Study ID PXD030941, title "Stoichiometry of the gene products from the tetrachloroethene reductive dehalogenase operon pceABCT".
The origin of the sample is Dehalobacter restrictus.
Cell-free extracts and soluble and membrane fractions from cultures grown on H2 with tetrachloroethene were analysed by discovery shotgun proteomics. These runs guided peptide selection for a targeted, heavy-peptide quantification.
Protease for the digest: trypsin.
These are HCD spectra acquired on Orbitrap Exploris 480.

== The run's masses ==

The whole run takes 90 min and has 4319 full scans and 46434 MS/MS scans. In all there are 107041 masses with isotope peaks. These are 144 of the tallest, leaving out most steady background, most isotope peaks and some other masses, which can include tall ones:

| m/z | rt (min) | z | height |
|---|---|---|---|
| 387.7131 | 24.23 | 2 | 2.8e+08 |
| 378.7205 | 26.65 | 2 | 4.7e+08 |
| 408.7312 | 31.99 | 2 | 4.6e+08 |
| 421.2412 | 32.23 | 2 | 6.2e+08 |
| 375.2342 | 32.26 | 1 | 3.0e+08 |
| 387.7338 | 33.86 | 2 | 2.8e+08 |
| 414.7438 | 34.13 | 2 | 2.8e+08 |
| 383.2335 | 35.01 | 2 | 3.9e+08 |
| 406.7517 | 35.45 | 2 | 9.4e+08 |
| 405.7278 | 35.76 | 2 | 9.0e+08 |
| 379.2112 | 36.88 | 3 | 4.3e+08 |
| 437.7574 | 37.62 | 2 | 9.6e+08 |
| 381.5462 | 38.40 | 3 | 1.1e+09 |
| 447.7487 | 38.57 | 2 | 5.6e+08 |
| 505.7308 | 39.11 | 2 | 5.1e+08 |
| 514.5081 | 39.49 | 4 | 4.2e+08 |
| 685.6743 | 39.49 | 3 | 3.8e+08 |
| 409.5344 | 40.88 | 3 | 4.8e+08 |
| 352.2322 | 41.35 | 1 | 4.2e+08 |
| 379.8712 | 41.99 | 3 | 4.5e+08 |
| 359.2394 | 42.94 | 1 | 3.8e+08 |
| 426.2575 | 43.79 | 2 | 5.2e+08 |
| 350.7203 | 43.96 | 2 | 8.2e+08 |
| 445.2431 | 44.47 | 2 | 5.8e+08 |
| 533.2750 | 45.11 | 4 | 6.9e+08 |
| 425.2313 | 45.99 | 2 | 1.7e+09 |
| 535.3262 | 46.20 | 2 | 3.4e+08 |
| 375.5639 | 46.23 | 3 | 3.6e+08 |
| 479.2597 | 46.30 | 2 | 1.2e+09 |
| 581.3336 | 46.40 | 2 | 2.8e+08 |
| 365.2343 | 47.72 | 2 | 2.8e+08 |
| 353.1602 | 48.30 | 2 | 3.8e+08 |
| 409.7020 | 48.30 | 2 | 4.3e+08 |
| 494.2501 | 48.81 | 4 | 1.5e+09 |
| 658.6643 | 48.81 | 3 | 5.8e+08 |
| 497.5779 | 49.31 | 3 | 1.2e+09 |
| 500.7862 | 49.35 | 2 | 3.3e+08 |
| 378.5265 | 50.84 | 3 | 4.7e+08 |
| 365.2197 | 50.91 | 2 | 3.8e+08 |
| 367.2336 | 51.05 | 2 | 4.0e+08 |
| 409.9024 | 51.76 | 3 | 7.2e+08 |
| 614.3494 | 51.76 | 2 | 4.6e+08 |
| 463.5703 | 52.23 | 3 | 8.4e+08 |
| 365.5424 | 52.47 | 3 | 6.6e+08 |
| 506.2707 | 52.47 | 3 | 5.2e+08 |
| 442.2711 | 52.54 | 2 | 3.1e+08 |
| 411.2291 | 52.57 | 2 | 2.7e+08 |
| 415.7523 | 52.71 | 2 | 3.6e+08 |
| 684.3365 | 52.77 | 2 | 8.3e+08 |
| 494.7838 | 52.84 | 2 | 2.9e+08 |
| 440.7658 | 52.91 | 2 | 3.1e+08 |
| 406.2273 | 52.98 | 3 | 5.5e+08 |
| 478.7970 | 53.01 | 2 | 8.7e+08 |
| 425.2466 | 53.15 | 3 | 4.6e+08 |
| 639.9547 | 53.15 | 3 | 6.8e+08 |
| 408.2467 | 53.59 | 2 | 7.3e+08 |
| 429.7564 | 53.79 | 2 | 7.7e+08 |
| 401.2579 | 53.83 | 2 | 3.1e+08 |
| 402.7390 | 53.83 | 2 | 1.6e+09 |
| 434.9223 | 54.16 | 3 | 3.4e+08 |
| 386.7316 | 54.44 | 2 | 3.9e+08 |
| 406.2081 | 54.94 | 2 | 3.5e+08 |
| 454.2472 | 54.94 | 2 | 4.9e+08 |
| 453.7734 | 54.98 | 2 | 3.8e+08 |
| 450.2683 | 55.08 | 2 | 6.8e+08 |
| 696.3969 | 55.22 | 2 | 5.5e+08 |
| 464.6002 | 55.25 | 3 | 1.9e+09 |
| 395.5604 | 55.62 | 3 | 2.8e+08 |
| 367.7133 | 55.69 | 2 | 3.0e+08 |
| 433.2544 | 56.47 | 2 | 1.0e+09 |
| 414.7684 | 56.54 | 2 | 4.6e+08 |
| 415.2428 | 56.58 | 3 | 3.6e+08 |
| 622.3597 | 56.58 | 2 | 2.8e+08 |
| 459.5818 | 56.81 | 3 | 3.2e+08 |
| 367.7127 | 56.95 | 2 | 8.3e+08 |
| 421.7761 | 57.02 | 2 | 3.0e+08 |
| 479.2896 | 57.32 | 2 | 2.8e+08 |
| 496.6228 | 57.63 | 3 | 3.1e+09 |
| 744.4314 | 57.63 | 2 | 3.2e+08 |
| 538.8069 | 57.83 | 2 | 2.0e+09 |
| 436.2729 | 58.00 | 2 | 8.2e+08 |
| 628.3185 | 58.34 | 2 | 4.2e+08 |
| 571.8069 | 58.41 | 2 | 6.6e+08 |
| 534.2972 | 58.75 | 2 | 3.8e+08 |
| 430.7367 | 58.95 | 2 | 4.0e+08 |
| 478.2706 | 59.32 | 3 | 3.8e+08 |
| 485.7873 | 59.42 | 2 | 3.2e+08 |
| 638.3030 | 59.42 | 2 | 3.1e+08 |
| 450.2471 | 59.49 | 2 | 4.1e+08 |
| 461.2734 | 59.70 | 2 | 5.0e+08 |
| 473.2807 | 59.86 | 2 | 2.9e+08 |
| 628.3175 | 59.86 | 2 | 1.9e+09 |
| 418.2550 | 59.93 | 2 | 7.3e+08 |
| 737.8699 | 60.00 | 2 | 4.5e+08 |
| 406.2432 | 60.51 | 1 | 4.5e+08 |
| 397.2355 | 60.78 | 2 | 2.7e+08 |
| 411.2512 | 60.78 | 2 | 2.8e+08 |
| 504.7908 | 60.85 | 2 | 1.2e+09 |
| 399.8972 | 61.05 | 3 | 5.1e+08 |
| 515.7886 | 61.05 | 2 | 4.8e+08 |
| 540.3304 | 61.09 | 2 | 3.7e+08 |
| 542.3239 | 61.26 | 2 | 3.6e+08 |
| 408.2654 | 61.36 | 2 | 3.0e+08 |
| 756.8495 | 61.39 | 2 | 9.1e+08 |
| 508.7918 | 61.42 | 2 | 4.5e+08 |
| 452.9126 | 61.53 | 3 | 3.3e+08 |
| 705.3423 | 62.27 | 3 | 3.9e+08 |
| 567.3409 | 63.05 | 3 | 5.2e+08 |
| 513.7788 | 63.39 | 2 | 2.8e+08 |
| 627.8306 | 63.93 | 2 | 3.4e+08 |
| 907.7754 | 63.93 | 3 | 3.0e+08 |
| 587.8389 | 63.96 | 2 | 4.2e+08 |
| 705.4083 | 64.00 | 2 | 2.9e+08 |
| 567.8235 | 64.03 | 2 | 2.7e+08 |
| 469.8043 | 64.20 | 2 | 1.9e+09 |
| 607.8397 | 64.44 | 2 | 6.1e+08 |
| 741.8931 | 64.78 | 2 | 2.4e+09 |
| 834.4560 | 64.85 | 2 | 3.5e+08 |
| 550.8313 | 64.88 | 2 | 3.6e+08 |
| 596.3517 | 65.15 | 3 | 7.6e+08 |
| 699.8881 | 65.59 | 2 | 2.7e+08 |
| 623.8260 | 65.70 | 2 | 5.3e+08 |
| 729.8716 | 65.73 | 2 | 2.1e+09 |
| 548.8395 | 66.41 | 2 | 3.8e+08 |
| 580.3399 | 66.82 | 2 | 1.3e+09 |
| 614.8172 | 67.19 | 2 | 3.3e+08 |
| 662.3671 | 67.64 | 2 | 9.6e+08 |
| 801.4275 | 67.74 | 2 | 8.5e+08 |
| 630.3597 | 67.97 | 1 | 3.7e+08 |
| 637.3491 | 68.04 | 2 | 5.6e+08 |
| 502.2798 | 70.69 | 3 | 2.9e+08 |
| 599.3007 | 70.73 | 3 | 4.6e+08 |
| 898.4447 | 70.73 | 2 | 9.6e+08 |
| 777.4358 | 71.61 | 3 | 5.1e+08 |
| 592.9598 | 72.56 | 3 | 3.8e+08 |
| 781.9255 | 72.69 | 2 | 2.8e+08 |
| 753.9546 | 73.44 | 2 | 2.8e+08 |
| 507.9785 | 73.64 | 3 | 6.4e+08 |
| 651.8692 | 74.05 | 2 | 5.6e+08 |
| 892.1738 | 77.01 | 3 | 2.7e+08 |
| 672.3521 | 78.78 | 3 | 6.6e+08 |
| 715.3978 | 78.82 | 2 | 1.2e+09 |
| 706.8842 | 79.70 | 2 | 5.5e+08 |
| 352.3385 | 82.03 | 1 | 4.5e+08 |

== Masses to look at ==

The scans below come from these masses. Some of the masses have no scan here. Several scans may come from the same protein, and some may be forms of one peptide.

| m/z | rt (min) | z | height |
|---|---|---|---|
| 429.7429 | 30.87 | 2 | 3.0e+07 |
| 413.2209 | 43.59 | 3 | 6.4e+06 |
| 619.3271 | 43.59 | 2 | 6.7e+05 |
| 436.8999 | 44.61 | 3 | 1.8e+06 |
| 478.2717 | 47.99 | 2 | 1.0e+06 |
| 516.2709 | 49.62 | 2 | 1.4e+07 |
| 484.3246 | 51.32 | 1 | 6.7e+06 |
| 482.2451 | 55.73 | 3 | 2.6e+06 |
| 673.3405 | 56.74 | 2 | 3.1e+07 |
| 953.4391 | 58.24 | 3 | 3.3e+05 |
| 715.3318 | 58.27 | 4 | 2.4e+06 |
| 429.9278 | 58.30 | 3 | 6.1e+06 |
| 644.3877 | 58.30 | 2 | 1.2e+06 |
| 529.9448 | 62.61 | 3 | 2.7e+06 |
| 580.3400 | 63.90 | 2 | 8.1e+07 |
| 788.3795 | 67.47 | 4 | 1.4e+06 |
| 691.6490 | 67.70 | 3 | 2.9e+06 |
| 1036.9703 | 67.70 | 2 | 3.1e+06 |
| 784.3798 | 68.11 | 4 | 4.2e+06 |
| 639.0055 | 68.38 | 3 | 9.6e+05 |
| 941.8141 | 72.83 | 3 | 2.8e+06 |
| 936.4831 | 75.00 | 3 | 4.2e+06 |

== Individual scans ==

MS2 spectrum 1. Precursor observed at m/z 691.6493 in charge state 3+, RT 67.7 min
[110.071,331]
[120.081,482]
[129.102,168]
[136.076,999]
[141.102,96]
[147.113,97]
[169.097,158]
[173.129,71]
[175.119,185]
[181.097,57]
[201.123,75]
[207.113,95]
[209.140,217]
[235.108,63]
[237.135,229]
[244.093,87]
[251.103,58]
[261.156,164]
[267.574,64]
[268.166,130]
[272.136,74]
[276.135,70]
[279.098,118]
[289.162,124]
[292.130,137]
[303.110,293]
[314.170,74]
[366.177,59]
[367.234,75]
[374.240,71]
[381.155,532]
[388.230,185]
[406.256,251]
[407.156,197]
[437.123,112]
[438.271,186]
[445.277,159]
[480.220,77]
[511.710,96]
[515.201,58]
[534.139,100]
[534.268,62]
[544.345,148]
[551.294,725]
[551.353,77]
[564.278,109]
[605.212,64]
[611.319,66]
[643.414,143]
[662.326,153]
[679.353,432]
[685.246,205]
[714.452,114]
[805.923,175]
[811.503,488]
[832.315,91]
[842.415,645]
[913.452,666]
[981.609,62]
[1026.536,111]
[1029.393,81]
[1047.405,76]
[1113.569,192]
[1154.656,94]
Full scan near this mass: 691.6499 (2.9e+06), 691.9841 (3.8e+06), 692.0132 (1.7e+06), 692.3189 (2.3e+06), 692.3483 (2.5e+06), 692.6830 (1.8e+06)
Sequences that fit:
1. YDQYDFQSLAYQYVNR (very strong, 99%)
From: Cupin domain-containing protein (GQ588_08050, A0A857DKB2)
Assignments: {"120.081": "immonium F", "136.076": "immonium Y", "173.129": "int(SL-CO)", "175.119": "y1", "201.123": "int(SL)", "207.113": "int(AY-CO)", "235.108": "int(AY)", "244.093": "int(DQ)", "251.103": "a2", "272.136": "y2-NH3", "276.135": "int(FQ)", "279.098": "b2", "289.162": "y2", "292.130": "int(QY)", "388.230": "y3", "407.156": "b3", "534.268": "y4-NH3", "551.294": "y4", "662.326": "y5-NH3", "679.353": "y5", "685.246": "b5", "832.315": "b6", "842.415": "y6", "913.452": "y7", "1026.536": "y8", "1029.393": "b8-H2O", "1047.405": "b8", "1113.569": "y9"}

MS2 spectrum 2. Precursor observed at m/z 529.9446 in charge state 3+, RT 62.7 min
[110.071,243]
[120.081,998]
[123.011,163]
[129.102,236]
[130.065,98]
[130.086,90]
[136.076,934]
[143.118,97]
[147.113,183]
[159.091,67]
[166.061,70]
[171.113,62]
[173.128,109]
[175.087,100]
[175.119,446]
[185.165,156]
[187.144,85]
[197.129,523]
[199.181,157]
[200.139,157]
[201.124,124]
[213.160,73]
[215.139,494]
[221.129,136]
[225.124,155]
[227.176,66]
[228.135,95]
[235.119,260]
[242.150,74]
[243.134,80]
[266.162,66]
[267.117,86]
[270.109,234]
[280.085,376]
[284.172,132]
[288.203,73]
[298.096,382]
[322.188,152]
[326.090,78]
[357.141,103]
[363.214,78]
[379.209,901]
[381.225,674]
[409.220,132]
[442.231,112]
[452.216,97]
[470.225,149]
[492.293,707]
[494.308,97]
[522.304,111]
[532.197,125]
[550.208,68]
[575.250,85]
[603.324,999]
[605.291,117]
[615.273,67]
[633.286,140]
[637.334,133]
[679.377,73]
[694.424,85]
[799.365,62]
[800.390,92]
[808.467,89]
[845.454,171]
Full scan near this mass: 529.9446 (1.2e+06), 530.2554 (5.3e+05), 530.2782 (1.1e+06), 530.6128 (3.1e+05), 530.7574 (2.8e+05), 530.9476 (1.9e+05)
Sequences that fit:
1. PGDSLYFNSLIPHK (very strong, 99%)
From: Cupin domain-containing protein (GQ588_08050, A0A857DKB2)
Assignments: {"110.071": "immonium H", "120.081": "immonium F", "129.102": "y1-H2O", "130.086": "y1-NH3", "136.076": "immonium Y", "147.113": "y1", "266.162": "y2-H2O", "270.109": "b3", "284.172": "y2", "357.141": "b4", "363.214": "y3-H2O", "381.225": "y3", "442.231": "a5", "452.216": "b5-H2O", "470.225": "b5", "494.308": "y4", "605.291": "a6", "615.273": "b6-H2O", "633.286": "b6", "694.424": "y6", "808.467": "y7"}

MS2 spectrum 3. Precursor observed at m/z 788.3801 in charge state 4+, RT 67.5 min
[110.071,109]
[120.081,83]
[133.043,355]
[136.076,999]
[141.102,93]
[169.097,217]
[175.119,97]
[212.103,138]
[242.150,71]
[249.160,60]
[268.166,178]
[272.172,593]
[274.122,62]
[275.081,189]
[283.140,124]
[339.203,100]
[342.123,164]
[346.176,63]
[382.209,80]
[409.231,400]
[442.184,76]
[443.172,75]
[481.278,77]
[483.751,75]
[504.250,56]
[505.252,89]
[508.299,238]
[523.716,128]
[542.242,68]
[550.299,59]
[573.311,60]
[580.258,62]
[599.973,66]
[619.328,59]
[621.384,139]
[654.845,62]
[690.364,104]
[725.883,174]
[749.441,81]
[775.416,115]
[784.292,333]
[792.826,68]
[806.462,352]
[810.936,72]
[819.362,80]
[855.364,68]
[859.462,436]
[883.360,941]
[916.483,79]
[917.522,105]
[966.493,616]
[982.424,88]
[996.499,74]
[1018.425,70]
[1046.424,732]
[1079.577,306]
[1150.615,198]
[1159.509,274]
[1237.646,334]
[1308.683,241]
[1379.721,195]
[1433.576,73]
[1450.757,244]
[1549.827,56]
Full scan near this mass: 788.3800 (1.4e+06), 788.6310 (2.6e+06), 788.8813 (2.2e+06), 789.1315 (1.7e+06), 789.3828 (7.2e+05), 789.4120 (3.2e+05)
Sequences that fit:
1. M[+15.9949]GHPESEVYLC[+57.0215]NPAVAAASAIC[+57.0215]GQIVHPR (very strong, 99%)
From: 3-isopropylmalate dehydratase large subunit (leuC, A0A857DJJ4)
Assignments: {"110.071": "immonium H", "133.043": "immonium C(cam)", "136.076": "immonium Y", "141.102": "int(PA-CO)", "169.097": "int(PA)", "175.119": "y1", "212.103": "int(NP)", "242.150": "int(QI)", "268.166": "int(PAV)", "272.172": "y2", "274.122": "int(LC[+57.0215])", "275.081": "int(C[+57.0215]N)", "283.140": "int(NPA)", "339.203": "int(PAVA)", "342.123": "b3", "382.209": "int(NPAV)", "409.231": "y3", "442.184": "b8(2+)", "443.172": "int(C[+57.0215]NPA)", "481.278": "int(PAVAAA)", "483.751": "y8(2+)", "508.299": "y4", "523.716": "b9(2+)", "542.242": "int(PESEV)", "573.311": "y17(3+)", "580.258": "b10(2+)", "619.328": "y11(2+)", "621.384": "y5", "654.845": "y12(2+)", "690.364": "y13(2+)", "725.883": "y14(2+)", "749.441": "y6", "775.416": "y15(2+)", "784.292": "b7", "792.826": "b14-NH3(2+)", "806.462": "y7", "810.936": "y16(2+)", "819.362": "b8-CH4SO", "855.364": "a8", "859.462": "y17(2+)", "883.360": "b8", "916.483": "y18(2+)", "966.493": "y8", "982.424": "b9-CH4SO", "996.499": "y19(2+)", "1018.425": "a9", "1046.424": "b9", "1079.577": "y9", "1150.615": "y10", "1159.509": "b10", "1237.646": "y11", "1308.683": "y12", "1379.721": "y13", "1433.576": "b12", "1450.757": "y14", "1549.827": "y15"}

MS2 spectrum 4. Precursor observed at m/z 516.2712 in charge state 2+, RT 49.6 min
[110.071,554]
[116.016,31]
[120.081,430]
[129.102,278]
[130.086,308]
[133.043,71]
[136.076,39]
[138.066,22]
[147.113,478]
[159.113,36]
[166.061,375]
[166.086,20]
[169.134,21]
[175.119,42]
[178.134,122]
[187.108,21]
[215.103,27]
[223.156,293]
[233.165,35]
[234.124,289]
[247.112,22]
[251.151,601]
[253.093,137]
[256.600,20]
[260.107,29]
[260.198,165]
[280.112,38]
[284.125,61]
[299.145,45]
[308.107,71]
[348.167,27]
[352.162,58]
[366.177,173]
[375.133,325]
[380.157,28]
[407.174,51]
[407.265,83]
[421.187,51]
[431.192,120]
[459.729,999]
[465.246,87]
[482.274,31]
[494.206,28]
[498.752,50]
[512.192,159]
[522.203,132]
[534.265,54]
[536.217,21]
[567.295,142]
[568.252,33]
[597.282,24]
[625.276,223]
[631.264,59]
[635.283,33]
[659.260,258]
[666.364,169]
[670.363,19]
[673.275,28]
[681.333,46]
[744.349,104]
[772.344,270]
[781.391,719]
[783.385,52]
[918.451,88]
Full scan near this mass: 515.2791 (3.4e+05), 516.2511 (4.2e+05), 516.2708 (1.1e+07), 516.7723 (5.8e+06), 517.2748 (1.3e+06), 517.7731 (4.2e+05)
Sequences that fit:
1. LHDVC[+57.0215]FIK (very strong, 99%)
From: Cupin domain-containing protein (GQ588_08050, A0A857DKB2)
Assignments: {"110.071": "immonium H", "120.081": "immonium F", "129.102": "y1-H2O", "130.086": "y1-NH3", "133.043": "immonium C(cam)", "147.113": "y1", "187.108": "int(DV-CO)", "215.103": "int(DV)", "223.156": "a2", "251.151": "b2", "253.093": "int(HD)", "260.107": "int(VC[+57.0215])", "260.198": "y2", "280.112": "int(C[+57.0215]F-CO)", "308.107": "int(C[+57.0215]F)", "348.167": "b3-H2O", "352.162": "int(HDV)", "366.177": "b3", "375.133": "int(DVC[+57.0215])", "407.174": "int(VC[+57.0215]F)", "407.265": "y3", "459.729": "y7(2+)", "465.246": "b4", "512.192": "int(HDVC[+57.0215])", "522.203": "int(DVC[+57.0215]F)", "567.295": "y4", "597.282": "a5", "625.276": "b5", "666.364": "y5", "744.349": "a6", "772.344": "b6", "781.391": "y6", "918.451": "y7"}

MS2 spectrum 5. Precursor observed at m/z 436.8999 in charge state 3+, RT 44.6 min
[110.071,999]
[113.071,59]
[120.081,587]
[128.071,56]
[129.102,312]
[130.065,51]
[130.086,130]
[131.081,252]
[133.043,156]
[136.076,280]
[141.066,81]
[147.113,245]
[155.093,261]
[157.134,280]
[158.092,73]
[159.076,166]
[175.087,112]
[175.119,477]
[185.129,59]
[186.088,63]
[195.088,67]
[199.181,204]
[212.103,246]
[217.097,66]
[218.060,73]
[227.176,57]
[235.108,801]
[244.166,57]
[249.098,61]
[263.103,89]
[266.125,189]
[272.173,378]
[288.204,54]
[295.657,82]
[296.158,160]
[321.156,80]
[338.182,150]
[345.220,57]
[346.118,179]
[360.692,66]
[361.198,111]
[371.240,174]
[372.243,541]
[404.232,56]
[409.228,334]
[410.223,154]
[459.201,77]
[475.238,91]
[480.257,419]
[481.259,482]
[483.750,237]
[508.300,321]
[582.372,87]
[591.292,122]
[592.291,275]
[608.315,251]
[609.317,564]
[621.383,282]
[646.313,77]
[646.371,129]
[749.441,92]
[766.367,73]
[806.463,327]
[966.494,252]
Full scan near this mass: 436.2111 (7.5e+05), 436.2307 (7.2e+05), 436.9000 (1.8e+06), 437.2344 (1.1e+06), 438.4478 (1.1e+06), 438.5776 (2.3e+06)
Compared with scan 3, this peptide measures about 1841.81 Da lighter. The peaks in common include scan 3's y2, y3, y4, y5, y6, y7, y8 and y8(2+).
Sequences that fit:
1. ASAIC[+57.0215]GQIVHPR (very strong, 99%)
From: 3-isopropylmalate dehydratase large subunit (leuC, A0A857DJJ4)
Assignments: {"110.071": "immonium H", "131.081": "a2", "133.043": "immonium C(cam)", "141.066": "b2-H2O", "158.092": "y1-NH3", "159.076": "b2", "175.119": "y1", "212.103": "b3-H2O", "272.173": "y2", "346.118": "int(C[+57.0215]GQ)", "409.228": "y3", "459.201": "int(IC[+57.0215]GQ)", "475.238": "y8-NH3(2+)", "483.750": "y8(2+)", "508.300": "y4", "621.383": "y5", "749.441": "y6", "806.463": "y7", "966.494": "y8"}

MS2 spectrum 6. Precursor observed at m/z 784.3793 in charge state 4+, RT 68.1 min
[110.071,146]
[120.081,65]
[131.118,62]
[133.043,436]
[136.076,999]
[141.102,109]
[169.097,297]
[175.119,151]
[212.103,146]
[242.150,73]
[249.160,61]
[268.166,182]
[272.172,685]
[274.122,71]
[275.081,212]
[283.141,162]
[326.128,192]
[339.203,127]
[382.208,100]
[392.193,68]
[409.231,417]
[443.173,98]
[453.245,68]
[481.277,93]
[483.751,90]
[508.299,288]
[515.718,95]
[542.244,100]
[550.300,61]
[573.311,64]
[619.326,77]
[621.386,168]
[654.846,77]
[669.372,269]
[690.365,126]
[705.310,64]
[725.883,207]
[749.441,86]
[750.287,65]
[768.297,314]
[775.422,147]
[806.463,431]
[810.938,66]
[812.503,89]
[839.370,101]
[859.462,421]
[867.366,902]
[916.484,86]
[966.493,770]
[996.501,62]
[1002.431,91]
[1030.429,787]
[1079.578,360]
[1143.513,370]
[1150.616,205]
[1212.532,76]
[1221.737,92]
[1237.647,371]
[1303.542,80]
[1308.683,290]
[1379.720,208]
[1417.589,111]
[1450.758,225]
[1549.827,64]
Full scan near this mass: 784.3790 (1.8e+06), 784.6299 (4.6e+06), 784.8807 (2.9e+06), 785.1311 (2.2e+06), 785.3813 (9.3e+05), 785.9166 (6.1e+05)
Relative to scan 3, this peptide measures about 16.00 Da lighter. Recurring here: that scan's y14(2+), y15, y15(2+), y16(2+), y17(2+), y17(3+), y18(2+) and y19(2+). Shifted by that mass, divided by the ion's charge: scan 3's b3 to 326.128, b7 to 768.297, b8 to 867.366, b9 to 1030.429, b9(2+) to 515.718.
Sequences that fit:
1. MGHPESEVYLC[+57.0215]NPAVAAASAIC[+57.0215]GQIVHPR (very strong, 99%)
From: 3-isopropylmalate dehydratase large subunit (leuC, A0A857DJJ4)
Assignments: {"110.071": "immonium H", "133.043": "immonium C(cam)", "136.076": "immonium Y", "141.102": "int(PA-CO)", "169.097": "int(PA)", "175.119": "y1", "212.103": "int(NP)", "242.150": "int(QI)", "268.166": "int(PAV)", "272.172": "y2", "274.122": "int(LC[+57.0215])", "275.081": "int(C[+57.0215]N)", "283.141": "int(NPA)", "326.128": "b3", "339.203": "int(PAVA)", "382.208": "int(NPAV)", "409.231": "y3", "443.173": "int(C[+57.0215]NPA)", "481.277": "int(PAVAAA)", "483.751": "y8(2+)", "508.299": "y4", "515.718": "b9(2+)", "542.244": "int(PESEV)", "573.311": "y17(3+)", "619.326": "y11(2+)", "621.386": "y5", "654.846": "y12(2+)", "690.365": "y13(2+)", "705.310": "int(PESEVY)", "725.883": "y14(2+)", "749.441": "y6", "750.287": "b7-H2O", "768.297": "b7", "775.422": "y15(2+)", "806.463": "y7", "810.938": "y16(2+)", "839.370": "a8", "859.462": "y17(2+)", "867.366": "b8", "916.484": "y18(2+)", "966.493": "y8", "996.501": "y19(2+)", "1002.431": "a9", "1030.429": "b9", "1079.578": "y9", "1143.513": "b10", "1150.616": "y10", "1237.647": "y11", "1303.542": "b11", "1308.683": "y12", "1379.720": "y13", "1417.589": "b12", "1450.758": "y14", "1549.827": "y15"}

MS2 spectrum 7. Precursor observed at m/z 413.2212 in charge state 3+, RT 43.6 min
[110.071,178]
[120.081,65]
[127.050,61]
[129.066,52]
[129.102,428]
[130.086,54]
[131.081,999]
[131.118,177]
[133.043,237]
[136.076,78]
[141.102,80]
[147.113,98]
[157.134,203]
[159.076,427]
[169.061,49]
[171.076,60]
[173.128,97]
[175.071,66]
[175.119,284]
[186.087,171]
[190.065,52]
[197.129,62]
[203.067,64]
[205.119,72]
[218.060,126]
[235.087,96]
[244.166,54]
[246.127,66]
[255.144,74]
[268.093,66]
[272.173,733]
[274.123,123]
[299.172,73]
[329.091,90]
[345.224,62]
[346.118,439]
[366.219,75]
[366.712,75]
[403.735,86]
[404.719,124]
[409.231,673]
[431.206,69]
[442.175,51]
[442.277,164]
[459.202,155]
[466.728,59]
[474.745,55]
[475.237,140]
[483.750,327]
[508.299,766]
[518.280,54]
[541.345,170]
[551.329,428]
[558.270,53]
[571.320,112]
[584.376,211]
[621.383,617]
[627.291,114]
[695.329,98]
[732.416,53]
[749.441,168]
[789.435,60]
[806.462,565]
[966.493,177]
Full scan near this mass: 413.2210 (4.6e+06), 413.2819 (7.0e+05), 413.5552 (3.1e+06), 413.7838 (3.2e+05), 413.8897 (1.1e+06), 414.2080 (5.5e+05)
Against scan 5, the neutral mass is about 71.04 Da lighter. The peaks in common include scan 5's y1, y2, y3, y4, y5, y6 and y7.
Sequences that fit:
1. SAIC[+57.0215]GQIVHPR (very strong, 99%)
From: 3-isopropylmalate dehydratase large subunit (leuC, A0A857DJJ4)
Assignments: {"110.071": "immonium H", "131.081": "a2", "133.043": "immonium C(cam)", "159.076": "b2", "175.119": "y1", "186.087": "int(GQ)", "190.065": "int(C[+57.0215]G-CO)", "205.119": "y3(2+)", "218.060": "int(C[+57.0215]G)", "244.166": "a3", "246.127": "int(IC[+57.0215]-CO)", "255.144": "y2-NH3", "272.173": "y2", "274.123": "int(IC[+57.0215])", "299.172": "int(GQI)", "346.118": "int(C[+57.0215]GQ)", "366.712": "y6-NH3(2+)", "403.735": "y7(2+)", "409.231": "y3", "459.202": "int(IC[+57.0215]GQ)", "474.745": "b9-H2O(2+)", "483.750": "b9(2+)", "508.299": "y4", "621.383": "y5", "732.416": "y6-NH3", "749.441": "y6", "789.435": "y7-NH3", "806.462": "y7"}

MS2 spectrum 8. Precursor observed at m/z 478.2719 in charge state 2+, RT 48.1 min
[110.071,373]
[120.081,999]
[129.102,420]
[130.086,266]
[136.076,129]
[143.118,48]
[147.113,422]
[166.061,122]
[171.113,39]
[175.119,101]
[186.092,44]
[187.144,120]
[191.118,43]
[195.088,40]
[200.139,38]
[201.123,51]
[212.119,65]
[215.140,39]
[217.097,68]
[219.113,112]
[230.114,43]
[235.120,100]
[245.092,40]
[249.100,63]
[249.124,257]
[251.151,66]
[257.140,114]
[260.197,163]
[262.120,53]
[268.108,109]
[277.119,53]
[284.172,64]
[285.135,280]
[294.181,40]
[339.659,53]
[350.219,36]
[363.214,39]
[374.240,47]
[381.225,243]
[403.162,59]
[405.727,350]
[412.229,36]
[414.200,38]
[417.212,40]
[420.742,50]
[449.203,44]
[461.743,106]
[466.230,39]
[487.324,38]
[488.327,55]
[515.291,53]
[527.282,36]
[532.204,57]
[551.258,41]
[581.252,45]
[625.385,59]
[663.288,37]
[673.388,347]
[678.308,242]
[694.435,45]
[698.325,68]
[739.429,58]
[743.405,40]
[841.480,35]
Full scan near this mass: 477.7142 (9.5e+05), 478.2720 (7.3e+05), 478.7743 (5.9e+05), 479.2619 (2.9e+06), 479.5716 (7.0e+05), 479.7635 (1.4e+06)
Relative to scan 2, the neutral mass is about 632.28 Da lighter. Shared peaks include that scan's y1, y2 and y3.
Sequences that fit:
1. FNSLIPHK (strong, 90%)
From: Cupin domain-containing protein (GQ588_08050, A0A857DKB2)
Assignments: {"110.071": "immonium H", "120.081": "immonium F", "129.102": "y1-H2O", "130.086": "y1-NH3", "147.113": "y1", "245.092": "b2-NH3", "262.120": "b2", "284.172": "y2", "363.214": "y3-H2O", "381.225": "y3"}

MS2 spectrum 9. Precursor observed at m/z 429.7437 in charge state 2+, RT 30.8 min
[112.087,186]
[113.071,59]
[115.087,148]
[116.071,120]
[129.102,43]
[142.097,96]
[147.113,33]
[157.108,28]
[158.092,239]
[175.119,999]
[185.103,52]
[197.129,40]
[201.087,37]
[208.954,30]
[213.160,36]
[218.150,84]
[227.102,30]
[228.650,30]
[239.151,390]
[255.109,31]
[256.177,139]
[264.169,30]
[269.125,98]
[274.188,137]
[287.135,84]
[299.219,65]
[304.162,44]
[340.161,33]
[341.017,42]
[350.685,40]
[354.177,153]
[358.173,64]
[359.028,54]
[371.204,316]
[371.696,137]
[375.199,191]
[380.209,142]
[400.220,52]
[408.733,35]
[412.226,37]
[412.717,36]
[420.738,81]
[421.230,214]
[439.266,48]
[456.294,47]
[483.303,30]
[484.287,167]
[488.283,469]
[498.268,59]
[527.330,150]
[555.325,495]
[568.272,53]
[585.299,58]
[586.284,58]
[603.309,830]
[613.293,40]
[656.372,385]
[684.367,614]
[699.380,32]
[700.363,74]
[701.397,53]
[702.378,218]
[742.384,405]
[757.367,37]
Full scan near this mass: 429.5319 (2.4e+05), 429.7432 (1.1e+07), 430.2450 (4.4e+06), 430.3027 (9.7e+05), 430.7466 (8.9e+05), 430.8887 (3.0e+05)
Sequences that fit:
1. VRDIAER (very strong, 99%)
From: Cupin domain-containing protein (GQ588_08050, A0A857DKB2)
Assignments: {"112.087": "immonium R-NH3", "157.108": "y1-H2O", "158.092": "y1-NH3", "175.119": "y1", "201.087": "int(AE)", "239.151": "b2-NH3", "256.177": "b2", "287.135": "y2-NH3", "304.162": "y2", "354.177": "b3-NH3", "358.173": "y3-NH3", "371.204": "b3", "371.696": "y6-NH3(2+)", "375.199": "y3", "380.209": "y6(2+)", "420.738": "parent-H2O(2+)", "421.230": "parent-NH3(2+)", "456.294": "a4", "484.287": "b4", "488.283": "y4", "527.330": "a5", "555.325": "b5", "585.299": "y5-H2O", "586.284": "y5-NH3", "603.309": "y5", "656.372": "a6", "684.367": "b6", "742.384": "y6-NH3"}

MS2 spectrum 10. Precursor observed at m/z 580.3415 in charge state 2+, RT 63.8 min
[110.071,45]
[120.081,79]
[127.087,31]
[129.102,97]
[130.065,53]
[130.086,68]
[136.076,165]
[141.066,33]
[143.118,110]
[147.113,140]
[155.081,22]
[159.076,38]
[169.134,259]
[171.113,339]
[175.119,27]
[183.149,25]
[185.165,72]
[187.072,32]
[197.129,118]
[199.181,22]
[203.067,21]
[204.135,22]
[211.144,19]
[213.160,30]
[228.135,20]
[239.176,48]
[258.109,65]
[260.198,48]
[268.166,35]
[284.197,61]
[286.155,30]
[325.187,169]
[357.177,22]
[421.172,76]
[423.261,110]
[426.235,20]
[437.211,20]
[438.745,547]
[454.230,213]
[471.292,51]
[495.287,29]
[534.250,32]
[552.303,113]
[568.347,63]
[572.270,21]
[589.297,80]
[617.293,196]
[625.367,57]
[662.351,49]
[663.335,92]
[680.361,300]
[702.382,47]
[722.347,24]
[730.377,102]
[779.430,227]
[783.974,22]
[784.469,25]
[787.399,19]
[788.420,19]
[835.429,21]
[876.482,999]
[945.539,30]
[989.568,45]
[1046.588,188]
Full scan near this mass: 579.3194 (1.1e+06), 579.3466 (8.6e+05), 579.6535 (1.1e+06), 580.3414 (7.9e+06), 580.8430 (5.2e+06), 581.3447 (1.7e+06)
Sequences that fit:
1. IGLPVQEYLK (very strong, 99%)
From: Cupin domain-containing protein (GQ588_08050, A0A857DKB2)
Assignments: {"129.102": "y1-H2O", "130.086": "y1-NH3", "136.076": "immonium Y", "143.118": "a2", "147.113": "y1", "169.134": "int(PV-CO)", "171.113": "b2", "183.149": "int(LP-CO)", "197.129": "int(PV)", "211.144": "int(LP)", "228.135": "int(VQ)", "258.109": "int(QE)", "260.198": "y2", "268.166": "int(GLP)", "284.197": "b3", "325.187": "int(PVQ)", "357.177": "int(VQE)", "421.172": "int(QEY)", "423.261": "y3", "438.745": "y7(2+)", "454.230": "int(PVQE)", "495.287": "y8(2+)", "552.303": "y4", "617.293": "int(PVQEY)", "662.351": "y5-H2O", "663.335": "y5-NH3", "680.361": "y5", "730.377": "int(PVQEYL)", "779.430": "y6", "876.482": "y7", "989.568": "y8", "1046.588": "y9"}

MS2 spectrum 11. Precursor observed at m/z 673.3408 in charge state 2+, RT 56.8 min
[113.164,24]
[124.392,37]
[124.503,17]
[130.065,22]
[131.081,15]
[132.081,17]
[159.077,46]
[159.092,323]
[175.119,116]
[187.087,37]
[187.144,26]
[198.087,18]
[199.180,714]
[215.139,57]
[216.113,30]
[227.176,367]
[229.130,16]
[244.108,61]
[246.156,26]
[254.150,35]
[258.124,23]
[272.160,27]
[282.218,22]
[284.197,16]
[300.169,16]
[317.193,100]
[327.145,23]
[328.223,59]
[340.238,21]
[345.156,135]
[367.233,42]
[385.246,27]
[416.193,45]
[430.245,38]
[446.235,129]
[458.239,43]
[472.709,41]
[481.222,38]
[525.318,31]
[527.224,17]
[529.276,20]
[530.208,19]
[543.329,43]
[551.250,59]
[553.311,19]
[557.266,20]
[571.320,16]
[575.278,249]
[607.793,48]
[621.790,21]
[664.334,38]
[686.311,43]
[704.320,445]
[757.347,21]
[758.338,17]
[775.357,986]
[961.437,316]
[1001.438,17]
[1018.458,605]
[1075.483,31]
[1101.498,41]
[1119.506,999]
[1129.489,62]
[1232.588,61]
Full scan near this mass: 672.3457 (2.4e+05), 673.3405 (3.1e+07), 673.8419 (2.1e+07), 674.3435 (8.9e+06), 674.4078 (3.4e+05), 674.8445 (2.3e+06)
Sequences that fit:
1. LLTGWAEEEAAR (very strong, 99%)
From: Cupin domain-containing protein (GQ588_08050, A0A857DKB2)
Assignments: {"131.081": "int(TG-CO)", "159.077": "int(TG)", "159.092": "immonium W", "175.119": "y1", "187.144": "int(LT-CO)", "199.180": "a2", "215.139": "int(LT)", "216.113": "int(GW-CO)", "227.176": "b2", "229.130": "y2-NH3", "244.108": "int(GW)", "246.156": "y2", "254.150": "int(LTG-H2O)", "258.124": "int(WA)", "272.160": "int(LTG)", "300.169": "y3-NH3", "317.193": "y3", "327.145": "int(TGW-H2O)", "328.223": "b3", "345.156": "int(TGW)", "367.233": "b4-H2O", "385.246": "b4", "416.193": "int(TGWA)", "446.235": "y4", "458.239": "int(LTGW)", "472.709": "y8-NH3(2+)", "481.222": "y8(2+)", "543.329": "a5", "551.250": "y10-H2O(2+)", "553.311": "b5-H2O", "557.266": "y5-H2O", "571.320": "b5", "575.278": "y5", "607.793": "y11-H2O(2+)", "664.334": "parent-H2O(2+)", "686.311": "y6-H2O", "704.320": "y6", "757.347": "y7-H2O", "758.338": "y7-NH3", "775.357": "y7", "961.437": "y8", "1001.438": "y9-NH3", "1018.458": "y9", "1101.498": "y10-H2O", "1119.506": "y10", "1232.588": "y11"}

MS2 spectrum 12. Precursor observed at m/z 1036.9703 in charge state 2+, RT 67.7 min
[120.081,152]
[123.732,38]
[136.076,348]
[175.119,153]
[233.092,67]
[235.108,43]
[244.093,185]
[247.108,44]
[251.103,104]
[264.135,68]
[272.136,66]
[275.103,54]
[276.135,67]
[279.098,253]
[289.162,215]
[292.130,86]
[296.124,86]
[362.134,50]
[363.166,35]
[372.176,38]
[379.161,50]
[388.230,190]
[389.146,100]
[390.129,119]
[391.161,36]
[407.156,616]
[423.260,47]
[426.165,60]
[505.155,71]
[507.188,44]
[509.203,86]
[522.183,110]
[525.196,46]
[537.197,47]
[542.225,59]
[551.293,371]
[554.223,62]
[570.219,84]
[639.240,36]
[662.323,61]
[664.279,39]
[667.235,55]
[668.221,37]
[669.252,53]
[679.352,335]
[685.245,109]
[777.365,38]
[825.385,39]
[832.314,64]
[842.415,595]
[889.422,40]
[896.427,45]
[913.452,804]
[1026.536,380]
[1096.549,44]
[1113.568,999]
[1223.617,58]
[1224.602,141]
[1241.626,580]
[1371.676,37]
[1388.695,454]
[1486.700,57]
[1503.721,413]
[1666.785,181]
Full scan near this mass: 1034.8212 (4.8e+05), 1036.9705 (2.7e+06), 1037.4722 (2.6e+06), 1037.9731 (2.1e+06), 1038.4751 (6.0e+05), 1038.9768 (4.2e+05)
The same neutral mass as scan 1, in a different charge state and at about the same time. Shared peaks include that scan's y2, y3, y4, y5, y6, y7, y8 and y9.
Sequences that fit:
1. YDQYDFQSLAYQYVNR (very strong, 99%)
From: Cupin domain-containing protein (GQ588_08050, A0A857DKB2)
Assignments: {"120.081": "immonium F", "136.076": "immonium Y", "175.119": "y1", "235.108": "int(AY)", "244.093": "int(DQ)", "251.103": "a2", "264.135": "int(QY-CO)", "272.136": "y2-NH3", "276.135": "int(FQ)", "279.098": "b2", "289.162": "y2", "292.130": "int(QY)", "363.166": "int(FQS)", "379.161": "a3", "388.230": "y3", "389.146": "b3-H2O", "390.129": "b3-NH3", "391.161": "int(DFQ)", "407.156": "b3", "426.165": "int(YDF)", "522.183": "int(DQYD)", "542.225": "a4", "551.293": "y4", "554.223": "int(QYDF)", "570.219": "b4", "662.323": "y5-NH3", "667.235": "b5-H2O", "668.221": "b5-NH3", "679.352": "y5", "685.245": "b5", "825.385": "y6-NH3", "832.314": "b6", "842.415": "y6", "896.427": "y7-NH3", "913.452": "y7", "1026.536": "y8", "1096.549": "y9-NH3", "1113.568": "y9", "1223.617": "y10-H2O", "1224.602": "y10-NH3", "1241.626": "y10", "1371.676": "y11-NH3", "1388.695": "y11", "1486.700": "y12-NH3", "1503.721": "y12", "1666.785": "y13"}

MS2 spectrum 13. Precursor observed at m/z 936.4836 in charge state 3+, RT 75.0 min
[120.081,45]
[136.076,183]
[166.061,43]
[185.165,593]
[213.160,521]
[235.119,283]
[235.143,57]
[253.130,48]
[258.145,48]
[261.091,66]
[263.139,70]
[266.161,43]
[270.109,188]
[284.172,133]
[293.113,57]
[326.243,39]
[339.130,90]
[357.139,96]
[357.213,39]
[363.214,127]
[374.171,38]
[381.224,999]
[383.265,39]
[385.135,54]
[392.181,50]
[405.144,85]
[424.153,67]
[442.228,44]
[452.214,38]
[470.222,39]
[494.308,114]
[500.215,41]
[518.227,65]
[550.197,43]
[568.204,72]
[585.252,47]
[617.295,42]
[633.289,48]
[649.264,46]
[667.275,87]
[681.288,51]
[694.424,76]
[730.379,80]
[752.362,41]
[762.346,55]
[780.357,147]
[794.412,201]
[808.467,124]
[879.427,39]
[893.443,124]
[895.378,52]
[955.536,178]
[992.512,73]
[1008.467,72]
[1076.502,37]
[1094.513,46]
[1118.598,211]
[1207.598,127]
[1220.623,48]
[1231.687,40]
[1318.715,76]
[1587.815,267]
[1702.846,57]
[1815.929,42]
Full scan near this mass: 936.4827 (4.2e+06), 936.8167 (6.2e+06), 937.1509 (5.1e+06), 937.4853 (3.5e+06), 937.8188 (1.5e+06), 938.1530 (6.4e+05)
Against scan 2, the neutral mass is about 1219.62 Da heavier. The peaks in common include scan 2's y2, y3, y4, y6 and y7.
Sequences that fit:
1. VIIGSMEYVLDPGDSLYFNSLIPHK (very strong, 99%)
From: Cupin domain-containing protein (GQ588_08050, A0A857DKB2)
Assignments: {"120.081": "immonium F", "136.076": "immonium Y", "185.165": "a2", "213.160": "b2", "235.119": "int(PH)", "235.143": "int(YV-CO)", "258.145": "int(IGS)", "261.091": "int(ME)", "263.139": "int(YV)", "266.161": "y2-H2O", "270.109": "int(DPG)", "284.172": "y2", "293.113": "int(EY)", "326.243": "b3", "357.139": "int(PGDS)", "363.214": "y3-H2O", "374.171": "int(EYV-H2O)", "381.224": "y3", "383.265": "b4", "385.135": "int(DPGD)", "392.181": "int(EYV)", "405.144": "int(GSME)", "424.153": "int(MEY)", "470.222": "int(PGDSL)", "494.308": "y4", "633.289": "int(PGDSLY)", "694.424": "y6", "730.379": "b7", "794.412": "y14(2+)", "808.467": "y7", "893.443": "b8", "955.536": "y8", "992.512": "b9", "1118.598": "y9", "1220.623": "b11", "1231.687": "y10", "1318.715": "y11", "1587.815": "y14", "1702.846": "y15", "1815.929": "y16"}

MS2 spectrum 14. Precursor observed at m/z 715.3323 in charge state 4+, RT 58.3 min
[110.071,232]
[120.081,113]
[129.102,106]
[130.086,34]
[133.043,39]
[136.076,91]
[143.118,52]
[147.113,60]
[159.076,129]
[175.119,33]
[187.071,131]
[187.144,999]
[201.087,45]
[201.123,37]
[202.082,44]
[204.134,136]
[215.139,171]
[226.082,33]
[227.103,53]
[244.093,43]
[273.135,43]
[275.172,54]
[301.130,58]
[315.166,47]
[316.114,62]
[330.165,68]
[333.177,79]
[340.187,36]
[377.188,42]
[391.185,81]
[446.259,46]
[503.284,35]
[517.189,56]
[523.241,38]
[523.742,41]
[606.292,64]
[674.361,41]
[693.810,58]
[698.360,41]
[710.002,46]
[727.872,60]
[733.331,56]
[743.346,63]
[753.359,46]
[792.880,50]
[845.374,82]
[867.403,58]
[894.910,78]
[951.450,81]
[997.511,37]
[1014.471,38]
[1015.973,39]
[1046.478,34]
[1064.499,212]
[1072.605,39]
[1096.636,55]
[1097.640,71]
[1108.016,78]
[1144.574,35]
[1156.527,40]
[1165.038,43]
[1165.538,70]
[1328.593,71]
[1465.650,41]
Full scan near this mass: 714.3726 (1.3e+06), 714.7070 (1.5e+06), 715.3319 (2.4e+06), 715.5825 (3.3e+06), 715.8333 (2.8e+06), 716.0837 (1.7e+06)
Sequences that fit:
1. TLDAENSPELVSHHGQEFNFC[+57.0215]LEGK (very strong, 99%)
From: Cupin domain-containing protein (GQ588_08050, A0A857DKB2)
Assignments: {"110.071": "immonium H", "120.081": "immonium F", "129.102": "y1-H2O", "130.086": "y1-NH3", "133.043": "immonium C(cam)", "147.113": "y1", "159.076": "int(DA-CO)", "187.071": "int(DA)", "187.144": "a2", "201.087": "int(AE)", "202.082": "int(NS)", "204.134": "y2", "215.139": "b2", "226.082": "int(EN-H2O)", "227.103": "int(PE)", "244.093": "int(EN)", "315.166": "y3-H2O", "316.114": "int(DAE)", "330.165": "b3", "333.177": "y3", "340.187": "int(PEL)", "377.188": "y6(2+)", "446.259": "y4", "606.292": "y5", "710.002": "y18(3+)", "733.331": "y12(2+)", "753.359": "y6", "845.374": "y14(2+)", "867.403": "y7", "894.910": "y15(2+)", "951.450": "y16(2+)", "1014.471": "y8", "1015.973": "y17(2+)", "1064.499": "y18(2+)", "1108.016": "y19(2+)", "1156.527": "y20-NH3(2+)", "1165.038": "y20(2+)", "1165.538": "y20(2+)+i", "1328.593": "y11", "1465.650": "y12"}

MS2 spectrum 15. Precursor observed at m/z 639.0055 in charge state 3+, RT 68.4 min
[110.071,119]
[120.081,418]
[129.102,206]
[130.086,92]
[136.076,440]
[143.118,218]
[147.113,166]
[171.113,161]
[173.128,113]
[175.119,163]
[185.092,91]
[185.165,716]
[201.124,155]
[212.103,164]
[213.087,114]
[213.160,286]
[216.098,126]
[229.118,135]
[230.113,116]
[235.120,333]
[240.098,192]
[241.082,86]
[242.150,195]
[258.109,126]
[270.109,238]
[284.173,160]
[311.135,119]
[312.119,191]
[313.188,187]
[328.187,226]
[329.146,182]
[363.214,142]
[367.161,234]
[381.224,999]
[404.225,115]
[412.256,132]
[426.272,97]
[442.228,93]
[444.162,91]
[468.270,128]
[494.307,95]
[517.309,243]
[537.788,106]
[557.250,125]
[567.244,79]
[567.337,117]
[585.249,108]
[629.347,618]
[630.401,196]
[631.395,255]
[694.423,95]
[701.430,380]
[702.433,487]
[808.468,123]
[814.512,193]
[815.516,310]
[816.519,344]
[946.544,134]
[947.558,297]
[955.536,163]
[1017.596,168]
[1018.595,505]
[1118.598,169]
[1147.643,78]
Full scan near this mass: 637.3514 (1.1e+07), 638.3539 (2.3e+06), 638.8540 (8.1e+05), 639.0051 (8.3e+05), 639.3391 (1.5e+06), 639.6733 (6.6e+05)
Against scan 2, this peptide measures about 327.18 Da heavier. Shared peaks include scan 2's y1, y2, y3, y4, y6 and y7.
Sequences that fit:
1. VLDPGDSLYFNSLIPHK (very strong, 99%)
From: Cupin domain-containing protein (GQ588_08050, A0A857DKB2)
Assignments: {"110.071": "immonium H", "120.081": "immonium F", "129.102": "y1-H2O", "130.086": "y1-NH3", "136.076": "immonium Y", "147.113": "y1", "185.165": "a2", "213.160": "b2", "270.109": "int(DPG)", "284.173": "y2", "328.187": "b3", "363.214": "y3-H2O", "381.224": "y3", "494.307": "y4", "694.423": "y6", "808.468": "y7", "955.536": "y8", "1118.598": "y9"}

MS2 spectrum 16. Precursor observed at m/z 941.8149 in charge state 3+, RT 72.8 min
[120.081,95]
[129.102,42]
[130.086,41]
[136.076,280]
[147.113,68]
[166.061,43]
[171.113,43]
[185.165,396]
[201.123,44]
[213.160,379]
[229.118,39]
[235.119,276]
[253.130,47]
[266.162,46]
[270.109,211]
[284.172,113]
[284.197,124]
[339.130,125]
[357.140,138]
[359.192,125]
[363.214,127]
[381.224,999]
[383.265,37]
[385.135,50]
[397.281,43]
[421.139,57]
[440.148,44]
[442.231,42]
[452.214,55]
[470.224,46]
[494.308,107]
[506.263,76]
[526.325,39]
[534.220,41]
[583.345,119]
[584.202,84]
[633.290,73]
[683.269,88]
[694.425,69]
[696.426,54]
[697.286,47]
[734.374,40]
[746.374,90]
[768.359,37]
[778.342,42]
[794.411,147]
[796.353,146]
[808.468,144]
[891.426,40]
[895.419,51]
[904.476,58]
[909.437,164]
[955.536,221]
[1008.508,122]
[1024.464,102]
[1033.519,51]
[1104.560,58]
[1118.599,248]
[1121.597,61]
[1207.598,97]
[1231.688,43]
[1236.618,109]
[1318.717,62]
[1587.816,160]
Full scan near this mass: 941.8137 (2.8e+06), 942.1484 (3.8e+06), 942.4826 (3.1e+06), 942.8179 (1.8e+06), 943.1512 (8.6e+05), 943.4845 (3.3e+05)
Relative to scan 13, the neutral mass is about 15.99 Da heavier. Recurring here: scan 13's y6, y7, y8, y9, y10, y11, y14 and y14(2+). Shifted by that mass: that scan's b7 to 746.374, b8 to 909.437, b9 to 1008.508, b11 to 1236.618.
Sequences that fit:
1. VIIGSM[+15.9949]EYVLDPGDSLYFNSLIPHK (very strong, 99%)
From: Cupin domain-containing protein (GQ588_08050, A0A857DKB2)
Assignments: {"120.081": "immonium F", "129.102": "y1-H2O", "130.086": "y1-NH3", "136.076": "immonium Y", "147.113": "y1", "171.113": "int(IG)", "185.165": "a2", "201.123": "int(SL)", "213.160": "b2", "229.118": "int(LD)", "235.119": "int(PH)", "266.162": "y2-H2O", "270.109": "int(DPG)", "284.172": "y2", "284.197": "int(IIG)", "357.140": "int(PGDS)", "363.214": "y3-H2O", "381.224": "y3", "383.265": "b4", "385.135": "int(DPGD)", "421.139": "int(GSM[+15.9949]E)", "440.148": "int(M[+15.9949]EY)", "470.224": "int(PGDSL)", "494.308": "y4", "633.290": "int(PGDSLY)", "694.425": "y6", "746.374": "b7", "794.411": "y14(2+)", "808.468": "y7", "891.426": "b8-H2O", "909.437": "b8", "955.536": "y8", "1008.508": "b9", "1118.599": "y9", "1121.597": "b10", "1231.688": "y10", "1236.618": "b11", "1318.717": "y11", "1587.816": "y14"}

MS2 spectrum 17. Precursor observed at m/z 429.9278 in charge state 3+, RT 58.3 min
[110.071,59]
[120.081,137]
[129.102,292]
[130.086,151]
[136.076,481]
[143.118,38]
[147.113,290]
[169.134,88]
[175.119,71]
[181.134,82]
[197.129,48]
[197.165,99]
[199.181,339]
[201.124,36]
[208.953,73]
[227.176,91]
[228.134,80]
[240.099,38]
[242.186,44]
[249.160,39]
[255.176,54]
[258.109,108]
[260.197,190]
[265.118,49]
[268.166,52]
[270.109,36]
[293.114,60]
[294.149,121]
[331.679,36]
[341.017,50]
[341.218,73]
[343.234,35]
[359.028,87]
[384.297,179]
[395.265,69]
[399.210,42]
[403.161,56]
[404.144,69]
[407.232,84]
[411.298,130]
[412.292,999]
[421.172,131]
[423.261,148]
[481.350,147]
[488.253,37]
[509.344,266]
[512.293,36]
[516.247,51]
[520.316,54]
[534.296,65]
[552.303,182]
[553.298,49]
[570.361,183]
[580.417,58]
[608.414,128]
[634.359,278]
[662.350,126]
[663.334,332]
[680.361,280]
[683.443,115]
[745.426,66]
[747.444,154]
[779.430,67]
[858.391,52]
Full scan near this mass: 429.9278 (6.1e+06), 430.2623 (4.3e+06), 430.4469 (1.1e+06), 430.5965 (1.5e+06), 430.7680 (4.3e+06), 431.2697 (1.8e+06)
Compared with scan 10, the neutral mass is about 128.09 Da heavier. Recurring here: scan 10's y1, y2, y3, y4, y5 and y6. Shifted by that mass: that scan's b3 to 412.292 (b4 here).
Sequences that fit:
1. KIGLPVQEYLK (very strong, 99%)
From: Cupin domain-containing protein (GQ588_08050, A0A857DKB2)
Assignments: {"129.102": "y1-H2O", "130.086": "y1-NH3", "136.076": "immonium Y", "147.113": "y1", "169.134": "int(PV-CO)", "197.129": "int(PV)", "228.134": "int(VQ)", "240.099": "int(QE-H2O)", "242.186": "b2", "255.176": "b5(2+)", "258.109": "int(QE)", "260.197": "y2", "265.118": "int(EY-CO)", "268.166": "int(GLP)", "293.114": "int(EY)", "331.679": "y5-H2O(2+)", "384.297": "a4", "395.265": "b4-NH3", "403.161": "int(QEY-H2O)", "412.292": "b4", "421.172": "int(QEY)", "423.261": "y3", "481.350": "a5", "509.344": "b5", "534.296": "y4-H2O", "552.303": "y4", "580.417": "a6", "608.414": "b6", "662.350": "y5-H2O", "663.334": "y5-NH3", "680.361": "y5", "779.430": "y6"}

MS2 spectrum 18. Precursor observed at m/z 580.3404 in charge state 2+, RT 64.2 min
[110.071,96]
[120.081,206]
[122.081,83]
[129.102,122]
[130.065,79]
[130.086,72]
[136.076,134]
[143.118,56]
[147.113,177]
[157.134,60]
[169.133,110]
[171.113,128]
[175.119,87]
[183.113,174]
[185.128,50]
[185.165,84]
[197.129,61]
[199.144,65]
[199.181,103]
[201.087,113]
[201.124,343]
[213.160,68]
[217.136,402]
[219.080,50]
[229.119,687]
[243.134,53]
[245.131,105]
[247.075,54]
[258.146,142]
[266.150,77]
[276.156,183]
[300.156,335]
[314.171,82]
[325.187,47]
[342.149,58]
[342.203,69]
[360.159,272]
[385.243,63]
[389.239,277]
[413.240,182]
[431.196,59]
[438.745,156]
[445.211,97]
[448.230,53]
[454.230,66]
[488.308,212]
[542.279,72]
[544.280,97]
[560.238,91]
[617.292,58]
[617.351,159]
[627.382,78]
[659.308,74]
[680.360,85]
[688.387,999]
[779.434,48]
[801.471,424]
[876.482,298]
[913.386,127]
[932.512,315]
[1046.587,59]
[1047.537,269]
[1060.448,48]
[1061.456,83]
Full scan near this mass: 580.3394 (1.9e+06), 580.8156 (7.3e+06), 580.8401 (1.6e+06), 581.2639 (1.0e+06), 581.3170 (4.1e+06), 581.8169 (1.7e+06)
The same precursor as scan 10 and at about the same time. The peaks in common include that scan's b2, y1, y5, y6, y7, y7(2+) and y9.
Sequences that fit:
1. IGLPVQEYLK (strong, 90%)
From: Cupin domain-containing protein (GQ588_08050, A0A857DKB2)
Assignments: {"129.102": "y1-H2O", "130.086": "y1-NH3", "136.076": "immonium Y", "143.118": "a2", "147.113": "y1", "171.113": "b2", "438.745": "y7(2+)", "680.360": "y5", "779.434": "y6", "876.482": "y7", "1046.587": "y9"}

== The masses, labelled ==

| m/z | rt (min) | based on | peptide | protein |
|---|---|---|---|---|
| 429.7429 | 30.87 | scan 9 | VRDIAER | Cupin domain-containing protein (A0A857DKB2) |
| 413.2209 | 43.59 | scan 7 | SAIC[+57.0215]GQIVHPR | leuC |
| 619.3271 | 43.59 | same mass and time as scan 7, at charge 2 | SAIC[+57.0215]GQIVHPR | leuC |
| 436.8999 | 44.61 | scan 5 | ASAIC[+57.0215]GQIVHPR | leuC |
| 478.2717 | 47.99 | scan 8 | FNSLIPHK | Cupin domain-containing protein (A0A857DKB2) |
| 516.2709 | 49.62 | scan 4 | LHDVC[+57.0215]FIK | Cupin domain-containing protein (A0A857DKB2) |
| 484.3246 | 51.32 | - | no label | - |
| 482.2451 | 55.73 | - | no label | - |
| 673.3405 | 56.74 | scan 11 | LLTGWAEEEAAR | Cupin domain-containing protein (A0A857DKB2) |
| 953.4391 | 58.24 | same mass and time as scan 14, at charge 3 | TLDAENSPELVSHHGQEFNFC[+57.0215]LEGK | Cupin domain-containing protein (A0A857DKB2) |
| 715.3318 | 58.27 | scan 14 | TLDAENSPELVSHHGQEFNFC[+57.0215]LEGK | Cupin domain-containing protein (A0A857DKB2) |
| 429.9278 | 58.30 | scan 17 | KIGLPVQEYLK | Cupin domain-containing protein (A0A857DKB2) |
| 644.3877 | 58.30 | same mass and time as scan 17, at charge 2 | KIGLPVQEYLK | Cupin domain-containing protein (A0A857DKB2) |
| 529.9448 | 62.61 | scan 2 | PGDSLYFNSLIPHK | Cupin domain-containing protein (A0A857DKB2) |
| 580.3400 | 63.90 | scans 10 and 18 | IGLPVQEYLK | Cupin domain-containing protein (A0A857DKB2) |
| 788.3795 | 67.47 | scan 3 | M[+15.9949]GHPESEVYLC[+57.0215]NPAVAAASAIC[+57.0215]GQIVHPR | leuC |
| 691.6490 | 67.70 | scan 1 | YDQYDFQSLAYQYVNR | Cupin domain-containing protein (A0A857DKB2) |
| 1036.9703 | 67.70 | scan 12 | YDQYDFQSLAYQYVNR | Cupin domain-containing protein (A0A857DKB2) |
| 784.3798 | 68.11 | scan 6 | MGHPESEVYLC[+57.0215]NPAVAAASAIC[+57.0215]GQIVHPR | leuC |
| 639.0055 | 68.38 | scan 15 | VLDPGDSLYFNSLIPHK | Cupin domain-containing protein (A0A857DKB2) |
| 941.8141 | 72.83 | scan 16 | VIIGSM[+15.9949]EYVLDPGDSLYFNSLIPHK | Cupin domain-containing protein (A0A857DKB2) |
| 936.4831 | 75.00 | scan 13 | VIIGSMEYVLDPGDSLYFNSLIPHK | Cupin domain-containing protein (A0A857DKB2) |

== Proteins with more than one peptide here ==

- Scans 1, 2, 4, 8, 9, 10, 11, 12, 13, 14, 15, 16, 17 and 18: 11 peptides of Cupin domain-containing protein (GQ588_08050, A0A857DKB2). These scans cover residues 5-11, 17-39, 74-81, 91-106, 114-138 and 141-165 of its 182 residues.
- Scans 3, 5, 6 and 7: 3 peptides of 3-isopropylmalate dehydratase large subunit (leuC, A0A857DJJ4). These scans cover residues 390-418 of its 424 residues.